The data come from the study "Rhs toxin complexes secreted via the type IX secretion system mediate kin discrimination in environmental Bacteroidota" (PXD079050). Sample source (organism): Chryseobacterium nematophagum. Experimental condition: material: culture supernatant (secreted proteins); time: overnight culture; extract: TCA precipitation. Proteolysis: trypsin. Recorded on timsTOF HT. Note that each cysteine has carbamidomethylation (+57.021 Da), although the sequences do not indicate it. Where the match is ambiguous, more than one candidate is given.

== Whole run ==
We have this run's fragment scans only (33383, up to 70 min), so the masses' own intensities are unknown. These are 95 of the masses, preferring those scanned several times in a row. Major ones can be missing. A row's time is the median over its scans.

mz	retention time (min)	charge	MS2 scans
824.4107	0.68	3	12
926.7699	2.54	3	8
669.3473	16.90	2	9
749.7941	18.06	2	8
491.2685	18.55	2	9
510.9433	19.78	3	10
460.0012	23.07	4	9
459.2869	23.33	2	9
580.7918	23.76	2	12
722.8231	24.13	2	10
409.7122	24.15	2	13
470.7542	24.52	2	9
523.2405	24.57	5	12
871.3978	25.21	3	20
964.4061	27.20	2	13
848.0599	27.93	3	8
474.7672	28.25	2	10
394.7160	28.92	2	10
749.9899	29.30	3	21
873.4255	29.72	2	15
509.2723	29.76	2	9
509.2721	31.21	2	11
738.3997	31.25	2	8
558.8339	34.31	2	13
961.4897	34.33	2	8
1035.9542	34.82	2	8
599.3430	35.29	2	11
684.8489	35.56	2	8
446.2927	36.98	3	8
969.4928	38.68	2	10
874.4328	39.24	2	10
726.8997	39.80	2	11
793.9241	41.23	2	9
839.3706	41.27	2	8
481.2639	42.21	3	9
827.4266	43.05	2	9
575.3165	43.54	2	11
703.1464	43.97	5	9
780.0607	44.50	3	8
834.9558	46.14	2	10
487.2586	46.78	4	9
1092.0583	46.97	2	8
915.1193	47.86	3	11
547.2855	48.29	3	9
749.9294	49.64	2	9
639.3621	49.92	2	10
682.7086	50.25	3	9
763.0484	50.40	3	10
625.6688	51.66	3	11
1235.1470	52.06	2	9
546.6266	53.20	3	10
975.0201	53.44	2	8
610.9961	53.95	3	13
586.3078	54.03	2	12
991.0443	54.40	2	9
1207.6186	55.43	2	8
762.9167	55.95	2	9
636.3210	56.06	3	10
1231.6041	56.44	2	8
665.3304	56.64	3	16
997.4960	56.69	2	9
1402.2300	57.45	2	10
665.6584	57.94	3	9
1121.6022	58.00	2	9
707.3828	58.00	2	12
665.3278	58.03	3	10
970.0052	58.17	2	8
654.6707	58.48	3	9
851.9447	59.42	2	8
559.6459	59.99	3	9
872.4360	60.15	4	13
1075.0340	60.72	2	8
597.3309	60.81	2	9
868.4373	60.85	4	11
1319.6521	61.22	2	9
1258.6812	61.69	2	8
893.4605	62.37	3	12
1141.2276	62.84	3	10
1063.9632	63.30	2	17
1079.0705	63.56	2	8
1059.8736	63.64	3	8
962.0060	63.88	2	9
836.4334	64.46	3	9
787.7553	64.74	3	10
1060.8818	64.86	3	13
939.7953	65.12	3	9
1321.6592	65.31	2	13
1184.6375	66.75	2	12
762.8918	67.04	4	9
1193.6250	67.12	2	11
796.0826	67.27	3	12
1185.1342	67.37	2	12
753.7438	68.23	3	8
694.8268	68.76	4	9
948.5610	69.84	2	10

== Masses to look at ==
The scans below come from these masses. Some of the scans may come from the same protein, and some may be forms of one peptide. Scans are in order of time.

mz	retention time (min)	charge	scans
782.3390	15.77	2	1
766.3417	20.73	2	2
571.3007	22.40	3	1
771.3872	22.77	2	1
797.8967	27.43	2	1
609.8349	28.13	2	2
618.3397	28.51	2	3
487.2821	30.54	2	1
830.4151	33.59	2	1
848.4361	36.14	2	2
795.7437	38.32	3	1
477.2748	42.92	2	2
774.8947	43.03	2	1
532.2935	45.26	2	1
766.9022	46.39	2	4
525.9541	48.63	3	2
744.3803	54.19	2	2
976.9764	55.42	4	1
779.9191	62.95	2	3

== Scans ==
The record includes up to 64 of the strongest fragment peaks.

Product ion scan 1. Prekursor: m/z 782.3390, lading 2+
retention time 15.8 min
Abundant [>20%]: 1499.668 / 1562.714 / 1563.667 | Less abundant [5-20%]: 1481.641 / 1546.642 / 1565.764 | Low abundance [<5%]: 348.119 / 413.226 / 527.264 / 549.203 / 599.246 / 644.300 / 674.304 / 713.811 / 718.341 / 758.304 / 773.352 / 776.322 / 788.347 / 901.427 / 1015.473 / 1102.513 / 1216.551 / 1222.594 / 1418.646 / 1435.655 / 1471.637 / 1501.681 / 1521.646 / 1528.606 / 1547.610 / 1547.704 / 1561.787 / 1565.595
Marked peaks: [(348.119, "b3"), (413.226, "y3"), (527.264, "y4"), (549.203, "b5"), (599.246, "b6-CH4SO"), (644.300, "y11²⁺"), (674.304, "y5"), (758.304, "b7-H2O"), (776.322, "b7"), (788.347, "y6"), (901.427, "y7"), (1015.473, "y8"), (1102.513, "y9"), (1216.551, "y10"), (1563.667, "precursor")]
Candidates, best first:
  M(+15.99)EANSNLNM(+15.99)NHTR, probability 0.90

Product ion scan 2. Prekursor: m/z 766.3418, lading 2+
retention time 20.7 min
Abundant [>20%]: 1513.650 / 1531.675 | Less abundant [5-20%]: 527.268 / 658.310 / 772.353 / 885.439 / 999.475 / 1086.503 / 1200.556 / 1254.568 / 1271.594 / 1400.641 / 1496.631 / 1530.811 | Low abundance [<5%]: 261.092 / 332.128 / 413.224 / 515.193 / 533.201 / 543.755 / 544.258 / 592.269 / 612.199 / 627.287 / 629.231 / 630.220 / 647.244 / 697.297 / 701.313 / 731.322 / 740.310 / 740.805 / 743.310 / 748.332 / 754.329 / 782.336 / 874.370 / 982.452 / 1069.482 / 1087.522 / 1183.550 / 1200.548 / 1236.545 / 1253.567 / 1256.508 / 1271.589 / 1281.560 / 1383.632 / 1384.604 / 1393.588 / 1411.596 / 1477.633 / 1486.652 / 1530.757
Marked peaks: [(261.092, "b2"), (332.128, "b3"), (413.224, "y3"), (515.193, "b5-H2O"), (527.268, "y4"), (533.201, "b5"), (543.755, "y9²⁺"), (544.258, "y9²⁺ M+1"), (592.269, "y10-NH3²⁺"), (627.287, "y11-H2O²⁺"), (629.231, "b6-H2O"), (630.220, "b6-NH3"), (647.244, "b6"), (658.310, "y5"), (743.310, "b7-NH3"), (754.329, "y6-H2O"), (772.353, "y6"), (874.370, "b8"), (885.439, "y7"), (982.452, "y8-NH3"), (999.475, "y8"), (1069.482, "y9-NH3"), (1086.503, "y9"), (1183.550, "y10-NH3"), (1200.556, "y10"), (1253.567, "y11-H2O"), (1254.568, "y11-NH3"), (1256.508, "b11"), (1271.589, "y11"), (1383.632, "y12-NH3"), (1400.641, "y12"), (1531.675, "precursor")]
Candidates, best first:
  MEANSNLNMNHTR, probability 0.99

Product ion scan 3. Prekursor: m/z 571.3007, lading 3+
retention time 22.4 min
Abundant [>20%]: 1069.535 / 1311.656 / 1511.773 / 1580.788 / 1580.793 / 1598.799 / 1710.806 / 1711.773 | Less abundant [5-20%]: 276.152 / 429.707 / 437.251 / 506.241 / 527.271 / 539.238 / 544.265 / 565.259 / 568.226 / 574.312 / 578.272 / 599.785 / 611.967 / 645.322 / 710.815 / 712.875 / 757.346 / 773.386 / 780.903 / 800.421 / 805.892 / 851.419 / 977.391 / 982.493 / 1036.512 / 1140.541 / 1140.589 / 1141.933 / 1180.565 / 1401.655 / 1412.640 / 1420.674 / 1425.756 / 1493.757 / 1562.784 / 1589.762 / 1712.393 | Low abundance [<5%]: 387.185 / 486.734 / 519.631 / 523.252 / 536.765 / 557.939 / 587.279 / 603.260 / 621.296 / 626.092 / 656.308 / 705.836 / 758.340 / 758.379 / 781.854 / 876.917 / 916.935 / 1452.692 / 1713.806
Marked peaks: [(276.152, "y2"), (387.185, "y3-H2O"), (506.241, "y4"), (599.785, "y10²⁺"), (603.260, "y5-NH3"), (712.875, "y12²⁺"), (757.346, "y6"), (982.493, "y8"), (1069.535, "y9"), (1180.565, "y10-H2O"), (1311.656, "y11"), (1493.757, "y13-H2O"), (1511.773, "y13"), (1580.793, "y14-H2O"), (1598.799, "y14")]
Candidates, best first:
  LSSILESPKHNTEEK, probability 0.99

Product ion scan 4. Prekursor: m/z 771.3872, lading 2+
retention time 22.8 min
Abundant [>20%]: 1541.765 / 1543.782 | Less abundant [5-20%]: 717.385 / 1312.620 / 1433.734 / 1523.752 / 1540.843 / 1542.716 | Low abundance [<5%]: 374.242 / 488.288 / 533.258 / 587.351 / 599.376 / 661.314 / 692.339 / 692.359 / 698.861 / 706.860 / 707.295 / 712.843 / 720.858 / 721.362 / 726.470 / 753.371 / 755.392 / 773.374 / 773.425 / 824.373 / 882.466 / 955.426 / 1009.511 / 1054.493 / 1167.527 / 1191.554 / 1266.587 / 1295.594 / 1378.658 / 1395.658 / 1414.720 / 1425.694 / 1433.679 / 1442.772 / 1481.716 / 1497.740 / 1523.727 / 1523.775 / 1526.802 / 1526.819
Marked peaks: [(374.242, "y3"), (488.288, "y4"), (533.258, "b5"), (587.351, "y5"), (661.314, "b6"), (720.858, "y12²⁺"), (721.362, "y12²⁺ M+1"), (824.373, "b7"), (955.426, "b8"), (1009.511, "y8"), (1054.493, "b9"), (1295.594, "y11-NH3"), (1312.620, "y11"), (1378.658, "b12-NH3"), (1395.658, "b12"), (1541.765, "precursor")]
Candidates, best first:
  TKSTDQYMVNQVK, probability 0.90

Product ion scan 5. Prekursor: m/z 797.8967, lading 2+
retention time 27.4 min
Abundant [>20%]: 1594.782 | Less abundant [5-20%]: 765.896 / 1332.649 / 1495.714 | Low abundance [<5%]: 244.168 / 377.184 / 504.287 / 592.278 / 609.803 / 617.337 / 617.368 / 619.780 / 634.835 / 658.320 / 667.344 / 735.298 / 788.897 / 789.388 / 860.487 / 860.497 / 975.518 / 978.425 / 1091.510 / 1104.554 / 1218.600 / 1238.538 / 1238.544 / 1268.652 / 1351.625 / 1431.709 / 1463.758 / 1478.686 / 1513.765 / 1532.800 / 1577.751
Marked peaks: [(244.168, "y2"), (377.184, "b3"), (504.287, "y4"), (609.803, "y10²⁺"), (617.368, "y5"), (619.780, "b10²⁺"), (658.320, "y11-NH3²⁺"), (735.298, "b6"), (765.896, "precursor-CH4SO²⁺"), (788.897, "precursor-H2O²⁺"), (789.388, "precursor-NH3²⁺"), (860.487, "y7"), (975.518, "y8"), (978.425, "b8"), (1091.510, "b9"), (1104.554, "y9"), (1218.600, "y10"), (1238.538, "b10"), (1268.652, "y11-CH4SO"), (1332.649, "y11"), (1351.625, "b11"), (1431.709, "y12-CH4SO"), (1478.686, "y12-NH3"), (1495.714, "y12"), (1594.782, "precursor")]
Candidates, best first:
  VYNNEDKDIM(+15.99)IPK, probability 0.99

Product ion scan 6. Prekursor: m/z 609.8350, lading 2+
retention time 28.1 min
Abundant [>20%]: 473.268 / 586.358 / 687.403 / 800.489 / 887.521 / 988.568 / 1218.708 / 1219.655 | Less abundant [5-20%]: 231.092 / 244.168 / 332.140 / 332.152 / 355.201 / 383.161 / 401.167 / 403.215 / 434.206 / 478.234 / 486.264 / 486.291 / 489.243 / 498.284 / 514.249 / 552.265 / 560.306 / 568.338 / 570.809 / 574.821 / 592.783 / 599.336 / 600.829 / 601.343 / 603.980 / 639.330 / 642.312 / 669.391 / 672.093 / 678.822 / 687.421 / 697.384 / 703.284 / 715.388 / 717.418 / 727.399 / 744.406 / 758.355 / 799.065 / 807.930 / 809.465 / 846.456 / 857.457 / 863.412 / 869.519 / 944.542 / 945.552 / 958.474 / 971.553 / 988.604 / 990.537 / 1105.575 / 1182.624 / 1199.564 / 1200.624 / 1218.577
Marked peaks: [(244.168, "y2"), (355.201, "y3-NH3"), (401.167, "b4-H2O"), (473.268, "y4"), (514.249, "b5-H2O"), (586.358, "y5"), (600.829, "precursor-H2O²⁺"), (669.391, "y6-H2O"), (687.403, "y6"), (800.489, "y7"), (869.519, "y8-H2O"), (887.521, "y8"), (958.474, "b9-NH3"), (971.553, "y9-NH3"), (988.568, "y9")]
Candidates, best first:
  TETSLTITQPK, probability 0.99

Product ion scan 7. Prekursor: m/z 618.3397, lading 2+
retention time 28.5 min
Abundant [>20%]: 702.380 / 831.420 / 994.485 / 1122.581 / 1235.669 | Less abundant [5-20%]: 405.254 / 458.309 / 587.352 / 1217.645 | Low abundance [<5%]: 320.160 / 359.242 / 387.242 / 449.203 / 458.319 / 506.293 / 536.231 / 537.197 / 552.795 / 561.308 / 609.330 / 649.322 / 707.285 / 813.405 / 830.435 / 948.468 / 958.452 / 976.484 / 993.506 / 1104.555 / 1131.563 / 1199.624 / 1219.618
Marked peaks: [(320.160, "a3"), (359.242, "y3"), (449.203, "b4"), (536.231, "b5"), (587.352, "y5"), (609.330, "precursor-H2O²⁺"), (649.322, "b6"), (948.468, "b9"), (1235.669, "precursor")]
Candidates, best first:
  EAFTSILDAIR, probability 0.90

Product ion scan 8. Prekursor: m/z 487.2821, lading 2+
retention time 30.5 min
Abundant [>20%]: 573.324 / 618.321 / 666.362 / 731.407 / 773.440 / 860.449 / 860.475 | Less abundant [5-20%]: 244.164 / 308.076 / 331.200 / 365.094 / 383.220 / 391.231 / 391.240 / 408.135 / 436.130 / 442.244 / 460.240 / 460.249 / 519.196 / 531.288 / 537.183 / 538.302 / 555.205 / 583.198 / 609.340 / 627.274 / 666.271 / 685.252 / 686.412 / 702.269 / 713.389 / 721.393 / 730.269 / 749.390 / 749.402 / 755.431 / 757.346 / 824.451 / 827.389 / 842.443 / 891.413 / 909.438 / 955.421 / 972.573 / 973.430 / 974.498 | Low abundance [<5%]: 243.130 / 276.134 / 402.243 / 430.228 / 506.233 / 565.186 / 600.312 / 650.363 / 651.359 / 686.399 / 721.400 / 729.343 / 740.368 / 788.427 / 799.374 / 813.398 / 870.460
Compared with scan 3, this peptide measures about 738.33 Da lighter. Moved by the same mass: scan 3's y8 to 244.164 (y2 here), y9 to 331.200 (y3 here), y11 to 573.324 (y5 here), y13 to 773.440 (y7 here), y14 to 860.475 (y8 here).
Marked peaks: [(244.164, "y2"), (331.200, "y3"), (460.240, "y4"), (573.324, "y5"), (686.412, "y6"), (755.431, "y7-H2O"), (773.440, "y7"), (860.475, "y8")]
Candidates, best first:
  LSSILESPK, probability 0.99
Probable second peptide in the scan: IEISELNR (2+, m/z 487.27): y3 402.243, y4 531.288, y5 618.321, y6 731.407, y7 860.449

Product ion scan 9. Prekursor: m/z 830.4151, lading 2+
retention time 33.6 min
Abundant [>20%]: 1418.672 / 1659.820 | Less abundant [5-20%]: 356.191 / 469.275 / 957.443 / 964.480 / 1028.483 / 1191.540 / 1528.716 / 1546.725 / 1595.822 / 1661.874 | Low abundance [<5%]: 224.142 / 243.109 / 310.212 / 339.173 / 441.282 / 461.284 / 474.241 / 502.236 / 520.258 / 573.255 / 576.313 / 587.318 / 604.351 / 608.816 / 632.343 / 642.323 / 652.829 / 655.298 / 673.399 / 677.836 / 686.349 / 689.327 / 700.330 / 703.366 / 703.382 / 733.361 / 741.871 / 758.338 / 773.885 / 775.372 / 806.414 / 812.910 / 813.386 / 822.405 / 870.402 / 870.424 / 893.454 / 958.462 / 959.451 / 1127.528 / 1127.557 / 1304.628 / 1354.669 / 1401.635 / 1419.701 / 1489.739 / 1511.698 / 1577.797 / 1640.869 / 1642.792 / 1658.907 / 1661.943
Marked peaks: [(224.142, "b2-H2O"), (339.173, "b3-NH3"), (356.191, "b3"), (441.282, "a4"), (461.284, "y4"), (469.275, "b4"), (576.313, "y5"), (632.343, "b5"), (652.829, "y11²⁺"), (686.349, "b6-NH3"), (703.382, "b6"), (741.871, "y13-CH4SO²⁺"), (773.885, "y13²⁺"), (806.414, "y7-CH4SO"), (870.424, "y7"), (957.443, "y8"), (964.480, "y9-CH4SO"), (1028.483, "y9"), (1191.540, "y10"), (1304.628, "y11"), (1354.669, "y12-CH4SO"), (1401.635, "y12-NH3"), (1418.672, "y12"), (1528.716, "y13-H2O"), (1546.725, "y13"), (1659.820, "precursor")]
Candidates, best first:
  IQNLYASFM(+15.99)DTGKR, probability 0.99

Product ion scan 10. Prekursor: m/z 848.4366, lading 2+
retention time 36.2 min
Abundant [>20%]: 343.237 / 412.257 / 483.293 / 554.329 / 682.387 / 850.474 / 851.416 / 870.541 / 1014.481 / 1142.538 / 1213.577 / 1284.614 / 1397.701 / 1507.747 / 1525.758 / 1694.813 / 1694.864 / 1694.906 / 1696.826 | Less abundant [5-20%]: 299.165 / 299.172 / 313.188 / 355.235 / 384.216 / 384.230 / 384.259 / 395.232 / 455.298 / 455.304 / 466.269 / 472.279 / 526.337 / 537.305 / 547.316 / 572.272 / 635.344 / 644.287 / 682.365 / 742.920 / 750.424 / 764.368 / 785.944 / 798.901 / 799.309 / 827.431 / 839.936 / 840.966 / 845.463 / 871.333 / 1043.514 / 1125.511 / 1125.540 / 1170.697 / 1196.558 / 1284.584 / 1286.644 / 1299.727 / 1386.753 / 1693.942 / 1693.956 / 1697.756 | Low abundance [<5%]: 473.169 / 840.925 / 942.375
Marked peaks: [(299.172, "b3"), (313.188, "int AQL"), (343.237, "y3"), (384.259, "a4"), (395.232, "b4-NH3"), (412.257, "b4"), (455.298, "a5"), (466.269, "b5-NH3"), (472.279, "y4"), (483.293, "b5"), (526.337, "a6"), (537.305, "b6-NH3"), (554.329, "b6"), (635.344, "y5"), (682.387, "b7"), (798.901, "y14²⁺"), (845.463, "b8"), (851.416, "y7"), (1014.481, "y8"), (1043.514, "b10-H2O"), (1125.511, "y9-NH3"), (1142.538, "y9"), (1196.558, "y10-NH3"), (1213.577, "y10"), (1284.614, "y11"), (1397.701, "y12"), (1507.747, "y13-H2O"), (1525.758, "y13")]
Candidates, best first:
  VAQLAAQYSEYEPVK, probability 0.99

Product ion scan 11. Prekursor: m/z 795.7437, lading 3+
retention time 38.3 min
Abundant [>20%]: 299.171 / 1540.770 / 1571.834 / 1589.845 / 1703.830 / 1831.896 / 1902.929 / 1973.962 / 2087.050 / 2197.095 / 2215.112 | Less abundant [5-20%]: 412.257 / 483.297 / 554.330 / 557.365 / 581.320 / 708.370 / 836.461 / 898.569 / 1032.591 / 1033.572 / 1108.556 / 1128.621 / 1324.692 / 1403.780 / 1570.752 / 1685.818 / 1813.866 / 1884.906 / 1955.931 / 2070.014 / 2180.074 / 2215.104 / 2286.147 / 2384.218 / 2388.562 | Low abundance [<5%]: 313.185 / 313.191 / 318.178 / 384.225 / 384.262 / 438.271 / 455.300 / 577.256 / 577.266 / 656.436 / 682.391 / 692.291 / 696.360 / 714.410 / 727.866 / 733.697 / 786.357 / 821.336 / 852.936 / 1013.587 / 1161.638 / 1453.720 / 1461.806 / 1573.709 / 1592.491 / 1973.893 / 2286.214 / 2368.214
Compared with scan 10, this peptide measures about 689.35 Da heavier. Shared peaks include that scan's b3, b4, b5, b6 and b7. Shifted by that mass: scan 10's y3 to 1032.591 (y10 here), y4 to 1161.638 (y11 here), y5 to 1324.692 (y12 here), y7 to 1540.770 (y14 here), y8 to 1703.830 (y15 here).
Marked peaks: [(299.171, "b3"), (313.185, "int AQL"), (318.178, "y3"), (384.225, "int AQLA"), (384.262, "a4"), (412.257, "b4"), (455.300, "a5"), (483.297, "b5"), (554.330, "b6"), (581.320, "y11²⁺"), (682.391, "b7"), (696.360, "y19³⁺"), (708.370, "y7"), (836.461, "y8"), (1032.591, "y10"), (1161.638, "y11"), (1324.692, "y12"), (1453.720, "y13"), (1540.770, "y14"), (1685.818, "y15-H2O"), (1703.830, "y15"), (1813.866, "y16-H2O"), (1831.896, "y16"), (1884.906, "y17-H2O"), (1902.929, "y17"), (1955.931, "y18-H2O"), (1973.962, "y18"), (2070.014, "y19-NH3"), (2087.050, "y19"), (2197.095, "y20-H2O"), (2215.104, "y20"), (2286.147, "y21")]
Candidates, best first:
  VAQLAAQYSEYEPVKGSFVNGK, probability 0.99

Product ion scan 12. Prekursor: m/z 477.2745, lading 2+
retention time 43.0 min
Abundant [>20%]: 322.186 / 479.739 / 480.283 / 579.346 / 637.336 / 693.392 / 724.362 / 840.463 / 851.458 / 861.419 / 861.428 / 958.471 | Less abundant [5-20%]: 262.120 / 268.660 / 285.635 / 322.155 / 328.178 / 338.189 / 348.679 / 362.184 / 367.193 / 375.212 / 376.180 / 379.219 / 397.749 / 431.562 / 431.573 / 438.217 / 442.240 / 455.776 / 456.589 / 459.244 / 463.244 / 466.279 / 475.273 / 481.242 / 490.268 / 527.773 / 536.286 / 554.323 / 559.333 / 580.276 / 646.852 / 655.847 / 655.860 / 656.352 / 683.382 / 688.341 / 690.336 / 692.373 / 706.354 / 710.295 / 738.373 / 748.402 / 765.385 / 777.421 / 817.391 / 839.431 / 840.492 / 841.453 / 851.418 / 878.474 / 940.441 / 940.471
Marked peaks: [(367.193, "y3"), (480.283, "y4"), (579.346, "y5"), (693.392, "y6"), (840.463, "y7")]
Candidates, best first:
  LFNVLGYK, probability 0.99

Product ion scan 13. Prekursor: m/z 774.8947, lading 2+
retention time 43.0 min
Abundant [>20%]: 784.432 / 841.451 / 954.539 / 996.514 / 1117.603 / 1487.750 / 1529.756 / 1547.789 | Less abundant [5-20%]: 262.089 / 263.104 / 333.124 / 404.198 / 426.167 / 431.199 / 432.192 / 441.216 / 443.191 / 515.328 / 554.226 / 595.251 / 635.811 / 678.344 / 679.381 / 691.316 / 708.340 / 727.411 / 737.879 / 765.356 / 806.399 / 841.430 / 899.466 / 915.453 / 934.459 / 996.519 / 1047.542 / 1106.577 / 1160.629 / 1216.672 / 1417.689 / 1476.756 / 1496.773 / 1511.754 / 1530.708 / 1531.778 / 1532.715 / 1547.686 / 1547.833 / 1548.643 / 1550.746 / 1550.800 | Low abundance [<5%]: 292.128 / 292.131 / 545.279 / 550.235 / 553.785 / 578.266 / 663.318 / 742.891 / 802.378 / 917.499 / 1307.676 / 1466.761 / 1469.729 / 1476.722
Marked peaks: [(262.089, "b2"), (333.124, "b3"), (404.198, "a4"), (432.192, "b4"), (515.328, "y5"), (595.251, "b5"), (691.316, "b6-NH3"), (708.340, "b6"), (727.411, "y7"), (765.356, "b7"), (784.432, "y8"), (841.451, "y9"), (954.539, "y10"), (1117.603, "y11"), (1216.672, "y12")]
Candidates, best first:
  M(+15.99)NAVYLGGPDLGLGR, probability 0.99

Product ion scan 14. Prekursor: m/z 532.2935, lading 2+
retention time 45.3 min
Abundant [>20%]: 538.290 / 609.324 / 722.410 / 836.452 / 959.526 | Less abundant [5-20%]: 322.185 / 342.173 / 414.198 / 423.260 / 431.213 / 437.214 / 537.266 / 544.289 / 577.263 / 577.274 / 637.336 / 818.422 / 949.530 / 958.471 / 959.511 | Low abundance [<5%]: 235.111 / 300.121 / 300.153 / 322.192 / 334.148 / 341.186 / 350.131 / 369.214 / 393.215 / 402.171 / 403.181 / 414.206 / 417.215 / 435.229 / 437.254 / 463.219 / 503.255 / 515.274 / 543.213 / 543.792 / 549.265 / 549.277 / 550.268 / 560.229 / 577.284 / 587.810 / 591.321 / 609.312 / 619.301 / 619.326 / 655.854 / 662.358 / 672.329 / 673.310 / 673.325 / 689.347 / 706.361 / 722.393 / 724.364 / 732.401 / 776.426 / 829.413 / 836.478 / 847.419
Marked peaks: [(300.153, "int LAD"), (342.173, "b3"), (414.198, "int NLAD"), (423.260, "y3"), (437.254, "b4-H2O"), (463.219, "int LADY"), (538.290, "y4"), (591.321, "y5-H2O"), (609.324, "y5"), (722.410, "y6"), (836.452, "y7"), (949.530, "y8")]
Candidates, best first:
  NINLADYLK, probability 0.99

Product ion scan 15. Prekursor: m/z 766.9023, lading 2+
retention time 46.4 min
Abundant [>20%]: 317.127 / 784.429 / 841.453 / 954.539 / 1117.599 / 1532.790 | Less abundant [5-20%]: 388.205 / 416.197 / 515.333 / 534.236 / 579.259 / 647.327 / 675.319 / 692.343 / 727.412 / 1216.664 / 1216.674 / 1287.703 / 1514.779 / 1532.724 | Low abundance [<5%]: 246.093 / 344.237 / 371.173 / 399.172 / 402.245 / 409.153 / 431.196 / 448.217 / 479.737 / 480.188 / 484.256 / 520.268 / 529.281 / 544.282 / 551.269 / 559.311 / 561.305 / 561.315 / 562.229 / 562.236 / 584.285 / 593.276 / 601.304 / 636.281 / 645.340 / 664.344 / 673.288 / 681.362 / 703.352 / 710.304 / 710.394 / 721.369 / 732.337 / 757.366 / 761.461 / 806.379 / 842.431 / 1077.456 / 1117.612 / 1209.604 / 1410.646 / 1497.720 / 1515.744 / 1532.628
Compared with scan 13, the neutral mass is about 15.98 Da lighter. Shared peaks include scan 13's y5, y7, y8, y9, y10, y11 and y12. Moved by the same mass: that scan's b4 to 416.197, b5 to 579.259, b6 to 692.343.
Marked peaks: [(246.093, "b2"), (317.127, "b3"), (399.172, "b4-NH3"), (402.245, "y4"), (416.197, "b4"), (448.217, "int NAVY"), (515.333, "y5"), (559.311, "y11²⁺"), (562.236, "b5-NH3"), (579.259, "b5"), (664.344, "a6"), (675.319, "b6-NH3"), (692.343, "b6"), (727.412, "y7"), (732.337, "b7-NH3"), (784.429, "y8"), (806.379, "b8"), (841.453, "y9"), (954.539, "y10"), (1117.599, "y11"), (1216.664, "y12"), (1287.703, "y13"), (1532.790, "precursor")]
Candidates, best first:
  MNAVYLGGPDLGLGR, probability 0.99

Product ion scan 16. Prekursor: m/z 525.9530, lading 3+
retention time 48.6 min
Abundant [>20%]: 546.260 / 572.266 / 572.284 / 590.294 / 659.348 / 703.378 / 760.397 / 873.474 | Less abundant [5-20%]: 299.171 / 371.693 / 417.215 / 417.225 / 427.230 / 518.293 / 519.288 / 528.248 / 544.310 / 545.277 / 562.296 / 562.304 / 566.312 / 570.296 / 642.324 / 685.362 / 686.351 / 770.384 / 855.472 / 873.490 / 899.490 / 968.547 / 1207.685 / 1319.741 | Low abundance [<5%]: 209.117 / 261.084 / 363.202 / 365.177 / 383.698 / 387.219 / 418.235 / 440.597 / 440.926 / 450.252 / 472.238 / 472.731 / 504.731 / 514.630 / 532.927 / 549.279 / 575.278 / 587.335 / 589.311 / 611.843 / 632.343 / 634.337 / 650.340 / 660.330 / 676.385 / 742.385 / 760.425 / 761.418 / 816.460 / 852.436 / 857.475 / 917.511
Marked peaks: [(209.117, "y3²⁺"), (299.171, "int LAN"), (371.693, "y6-H2O²⁺"), (417.225, "y3"), (427.230, "b4"), (472.238, "int TLEQ"), (528.248, "y4-H2O"), (546.260, "y4"), (562.296, "a5"), (566.312, "y9-H2O²⁺"), (572.284, "b5-H2O"), (590.294, "b5"), (632.343, "y10²⁺"), (642.324, "y5-NH3"), (659.348, "y5"), (685.362, "b6-H2O"), (686.351, "b6-NH3"), (703.378, "b6"), (742.385, "y6-H2O"), (760.397, "y6"), (816.460, "b7"), (855.472, "y7-H2O"), (873.474, "y7"), (899.490, "b8-H2O"), (917.511, "b8"), (968.547, "y8-H2O")]
Candidates, best first:
  QLANYLLTLEQNR, probability 0.99

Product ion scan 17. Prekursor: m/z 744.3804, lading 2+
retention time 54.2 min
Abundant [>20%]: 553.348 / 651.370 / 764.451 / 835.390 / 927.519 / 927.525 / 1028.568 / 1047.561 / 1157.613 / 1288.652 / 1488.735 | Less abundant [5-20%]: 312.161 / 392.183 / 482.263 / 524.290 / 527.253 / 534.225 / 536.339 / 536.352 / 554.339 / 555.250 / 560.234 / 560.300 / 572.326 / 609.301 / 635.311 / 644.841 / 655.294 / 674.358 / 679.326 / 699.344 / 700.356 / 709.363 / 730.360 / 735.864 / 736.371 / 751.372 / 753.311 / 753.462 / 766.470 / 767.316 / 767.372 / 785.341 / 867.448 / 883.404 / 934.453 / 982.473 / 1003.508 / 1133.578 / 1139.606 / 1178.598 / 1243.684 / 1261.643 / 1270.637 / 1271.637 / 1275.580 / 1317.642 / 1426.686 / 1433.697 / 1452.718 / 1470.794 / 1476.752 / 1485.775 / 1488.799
Marked peaks: [(392.183, "int YID"), (536.339, "y4"), (555.250, "int YIDY"), (651.370, "y5"), (700.356, "y11-NH3²⁺"), (735.864, "precursor-NH3²⁺"), (736.371, "precursor-NH3²⁺ M+1"), (764.451, "y6"), (927.519, "y7"), (1028.568, "y8"), (1139.606, "y9-H2O"), (1157.613, "y9"), (1270.637, "y10-H2O"), (1271.637, "y10-NH3"), (1288.652, "y10")]
Candidates, best first:
  AQMETYIDYILK, probability 0.99

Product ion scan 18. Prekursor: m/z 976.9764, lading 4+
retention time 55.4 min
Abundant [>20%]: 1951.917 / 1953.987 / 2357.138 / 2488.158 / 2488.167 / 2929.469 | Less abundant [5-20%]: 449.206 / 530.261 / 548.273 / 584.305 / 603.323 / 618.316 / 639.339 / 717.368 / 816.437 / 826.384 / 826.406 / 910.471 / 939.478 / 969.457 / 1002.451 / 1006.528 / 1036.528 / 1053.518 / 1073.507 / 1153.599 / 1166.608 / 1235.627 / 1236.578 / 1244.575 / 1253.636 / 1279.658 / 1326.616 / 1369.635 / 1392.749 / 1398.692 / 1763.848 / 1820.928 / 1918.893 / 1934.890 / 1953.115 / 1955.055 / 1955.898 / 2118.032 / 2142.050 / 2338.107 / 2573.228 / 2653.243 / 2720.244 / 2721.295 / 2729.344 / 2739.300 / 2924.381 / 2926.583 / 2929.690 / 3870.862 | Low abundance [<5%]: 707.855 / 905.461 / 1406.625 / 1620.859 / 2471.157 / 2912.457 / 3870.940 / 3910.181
Marked peaks: [(603.323, "y5"), (618.316, "b12-H2O²⁺"), (717.368, "y6"), (816.437, "y7"), (826.384, "b8"), (939.478, "b9"), (1036.528, "y9"), (1053.518, "b10"), (1166.608, "b11"), (1235.627, "b12-H2O"), (1244.575, "y21²⁺"), (1253.636, "b12"), (1369.635, "y23²⁺"), (1398.692, "b13-H2O"), (2142.050, "y18"), (2357.138, "y20"), (2471.157, "y21-NH3"), (2488.167, "y21"), (2720.244, "y23-H2O"), (2721.295, "b24")]
Candidates, best first:
  KGEVPEEGINLSYMNTSIRPQDDFFGYVNGNWVK at M+1, probability 0.90

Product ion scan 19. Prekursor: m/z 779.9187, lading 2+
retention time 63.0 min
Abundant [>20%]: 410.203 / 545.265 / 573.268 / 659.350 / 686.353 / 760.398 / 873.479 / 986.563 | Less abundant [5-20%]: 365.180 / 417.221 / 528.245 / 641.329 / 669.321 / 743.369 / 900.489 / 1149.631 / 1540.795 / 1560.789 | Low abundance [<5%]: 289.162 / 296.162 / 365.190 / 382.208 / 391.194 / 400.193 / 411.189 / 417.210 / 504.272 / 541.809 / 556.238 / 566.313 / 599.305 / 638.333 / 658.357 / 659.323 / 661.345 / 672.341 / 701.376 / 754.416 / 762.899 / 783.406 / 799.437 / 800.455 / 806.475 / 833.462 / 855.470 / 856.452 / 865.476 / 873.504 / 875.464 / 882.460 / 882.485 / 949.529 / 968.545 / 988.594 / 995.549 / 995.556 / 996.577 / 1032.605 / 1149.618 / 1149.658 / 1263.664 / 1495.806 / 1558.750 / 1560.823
Against scan 16, the neutral mass is about 17.01 Da lighter. Shared peaks include that scan's y3, y5, y6 and y7. Moved by the same mass: scan 16's b5 to 573.268, b6 to 686.353, b7 to 799.437, b8 to 900.489.
Marked peaks: [(289.162, "y2"), (296.162, "b3"), (382.208, "a4"), (400.193, "y3-NH3"), (410.203, "b4"), (417.221, "y3"), (556.238, "b5-NH3"), (566.313, "y9-H2O²⁺"), (573.268, "b5"), (658.357, "a6"), (659.350, "y5"), (669.321, "b6-NH3"), (686.353, "b6"), (743.369, "y6-NH3"), (760.398, "y6"), (799.437, "b7"), (855.470, "y7-H2O"), (856.452, "y7-NH3"), (873.479, "y7"), (900.489, "b8"), (968.545, "y8-H2O"), (986.563, "y8"), (995.556, "b9-H2O"), (1149.631, "y9"), (1263.664, "y10")]
Candidates, best first:
  (-17.03)-QLANYLLTLEQNR, probability 0.99

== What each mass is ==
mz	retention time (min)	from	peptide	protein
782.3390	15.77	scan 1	M(+15.99)EANSNLNM(+15.99)NHTR	Right-handed parallel beta-helix repeat-containing protein (A0A3M7L648)
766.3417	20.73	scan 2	MEANSNLNMNHTR	Right-handed parallel beta-helix repeat-containing protein (A0A3M7L648)
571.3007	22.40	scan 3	LSSILESPKHNTEEK	GAF domain-containing protein (A0A3M7TH74)
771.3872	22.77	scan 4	TKSTDQYMVNQVK	M13 family peptidase (A0A3M7LC85)
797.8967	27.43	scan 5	VYNNEDKDIM(+15.99)IPK	Right-handed parallel beta-helix repeat-containing protein (A0A3M7L648)
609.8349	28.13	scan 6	TETSLTITQPK	M13 family peptidase (A0A3M7LC85)
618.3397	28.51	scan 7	EAFTSILDAIR	Glutamine synthetase type III (A0A3M7TCB2)
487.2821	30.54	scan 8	LSSILESPK	GAF domain-containing protein (A0A3M7TH74)
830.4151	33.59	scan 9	IQNLYASFM(+15.99)DTGKR	M13 family peptidase (A0A3M7LC85)
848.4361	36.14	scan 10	VAQLAAQYSEYEPVK	M13 family peptidase (A0A3M7LC85)
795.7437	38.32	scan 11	VAQLAAQYSEYEPVKGSFVNGK	M13 family peptidase (A0A3M7LC85)
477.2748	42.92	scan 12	LFNVLGYK	M13 family peptidase (A0A3M7LC85)
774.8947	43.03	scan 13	M(+15.99)NAVYLGGPDLGLGR	M13 family peptidase (A0A3M7LC85)
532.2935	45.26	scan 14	NINLADYLK	M13 family peptidase (A0A3M7LC85)
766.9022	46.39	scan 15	MNAVYLGGPDLGLGR	M13 family peptidase (A0A3M7LC85)
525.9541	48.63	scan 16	QLANYLLTLEQNR	M13 family peptidase (A0A3M7LC85)
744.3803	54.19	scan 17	AQMETYIDYILK	M13 family peptidase (A0A3M7LC85)
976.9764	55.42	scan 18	KGEVPEEGINLSYMNTSIRPQDDFFGYVNGNWVK at M+1	M13 family peptidase (A0A3M7LC85)
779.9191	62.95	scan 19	(-17.03)-QLANYLLTLEQNR	M13 family peptidase (A0A3M7LC85)

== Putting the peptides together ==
- Scans 1, 2 and 5: 2 peptides of Right-handed parallel beta-helix repeat-containing protein (D1632_18045, A0A3M7L648). These scans cover residues 59-71 and 242-254 of its 469 residues.
- Scans 3 and 8: 2 peptides of GAF domain-containing protein (D1631_13760, A0A3M7TH74). These scans cover residues 8-22 of its 149 residues.
- Scans 4, 6, 9, 10, 11, 12, 13, 14, 15, 16, 17, 18 and 19: 11 peptides of M13 family peptidase (D1632_14280, A0A3M7LC85). These scans cover residues 32-76, 122-135, 188-202, 226-233, 248-260, 280-288, 392-403, 569-590 and 642-654 of its 698 residues.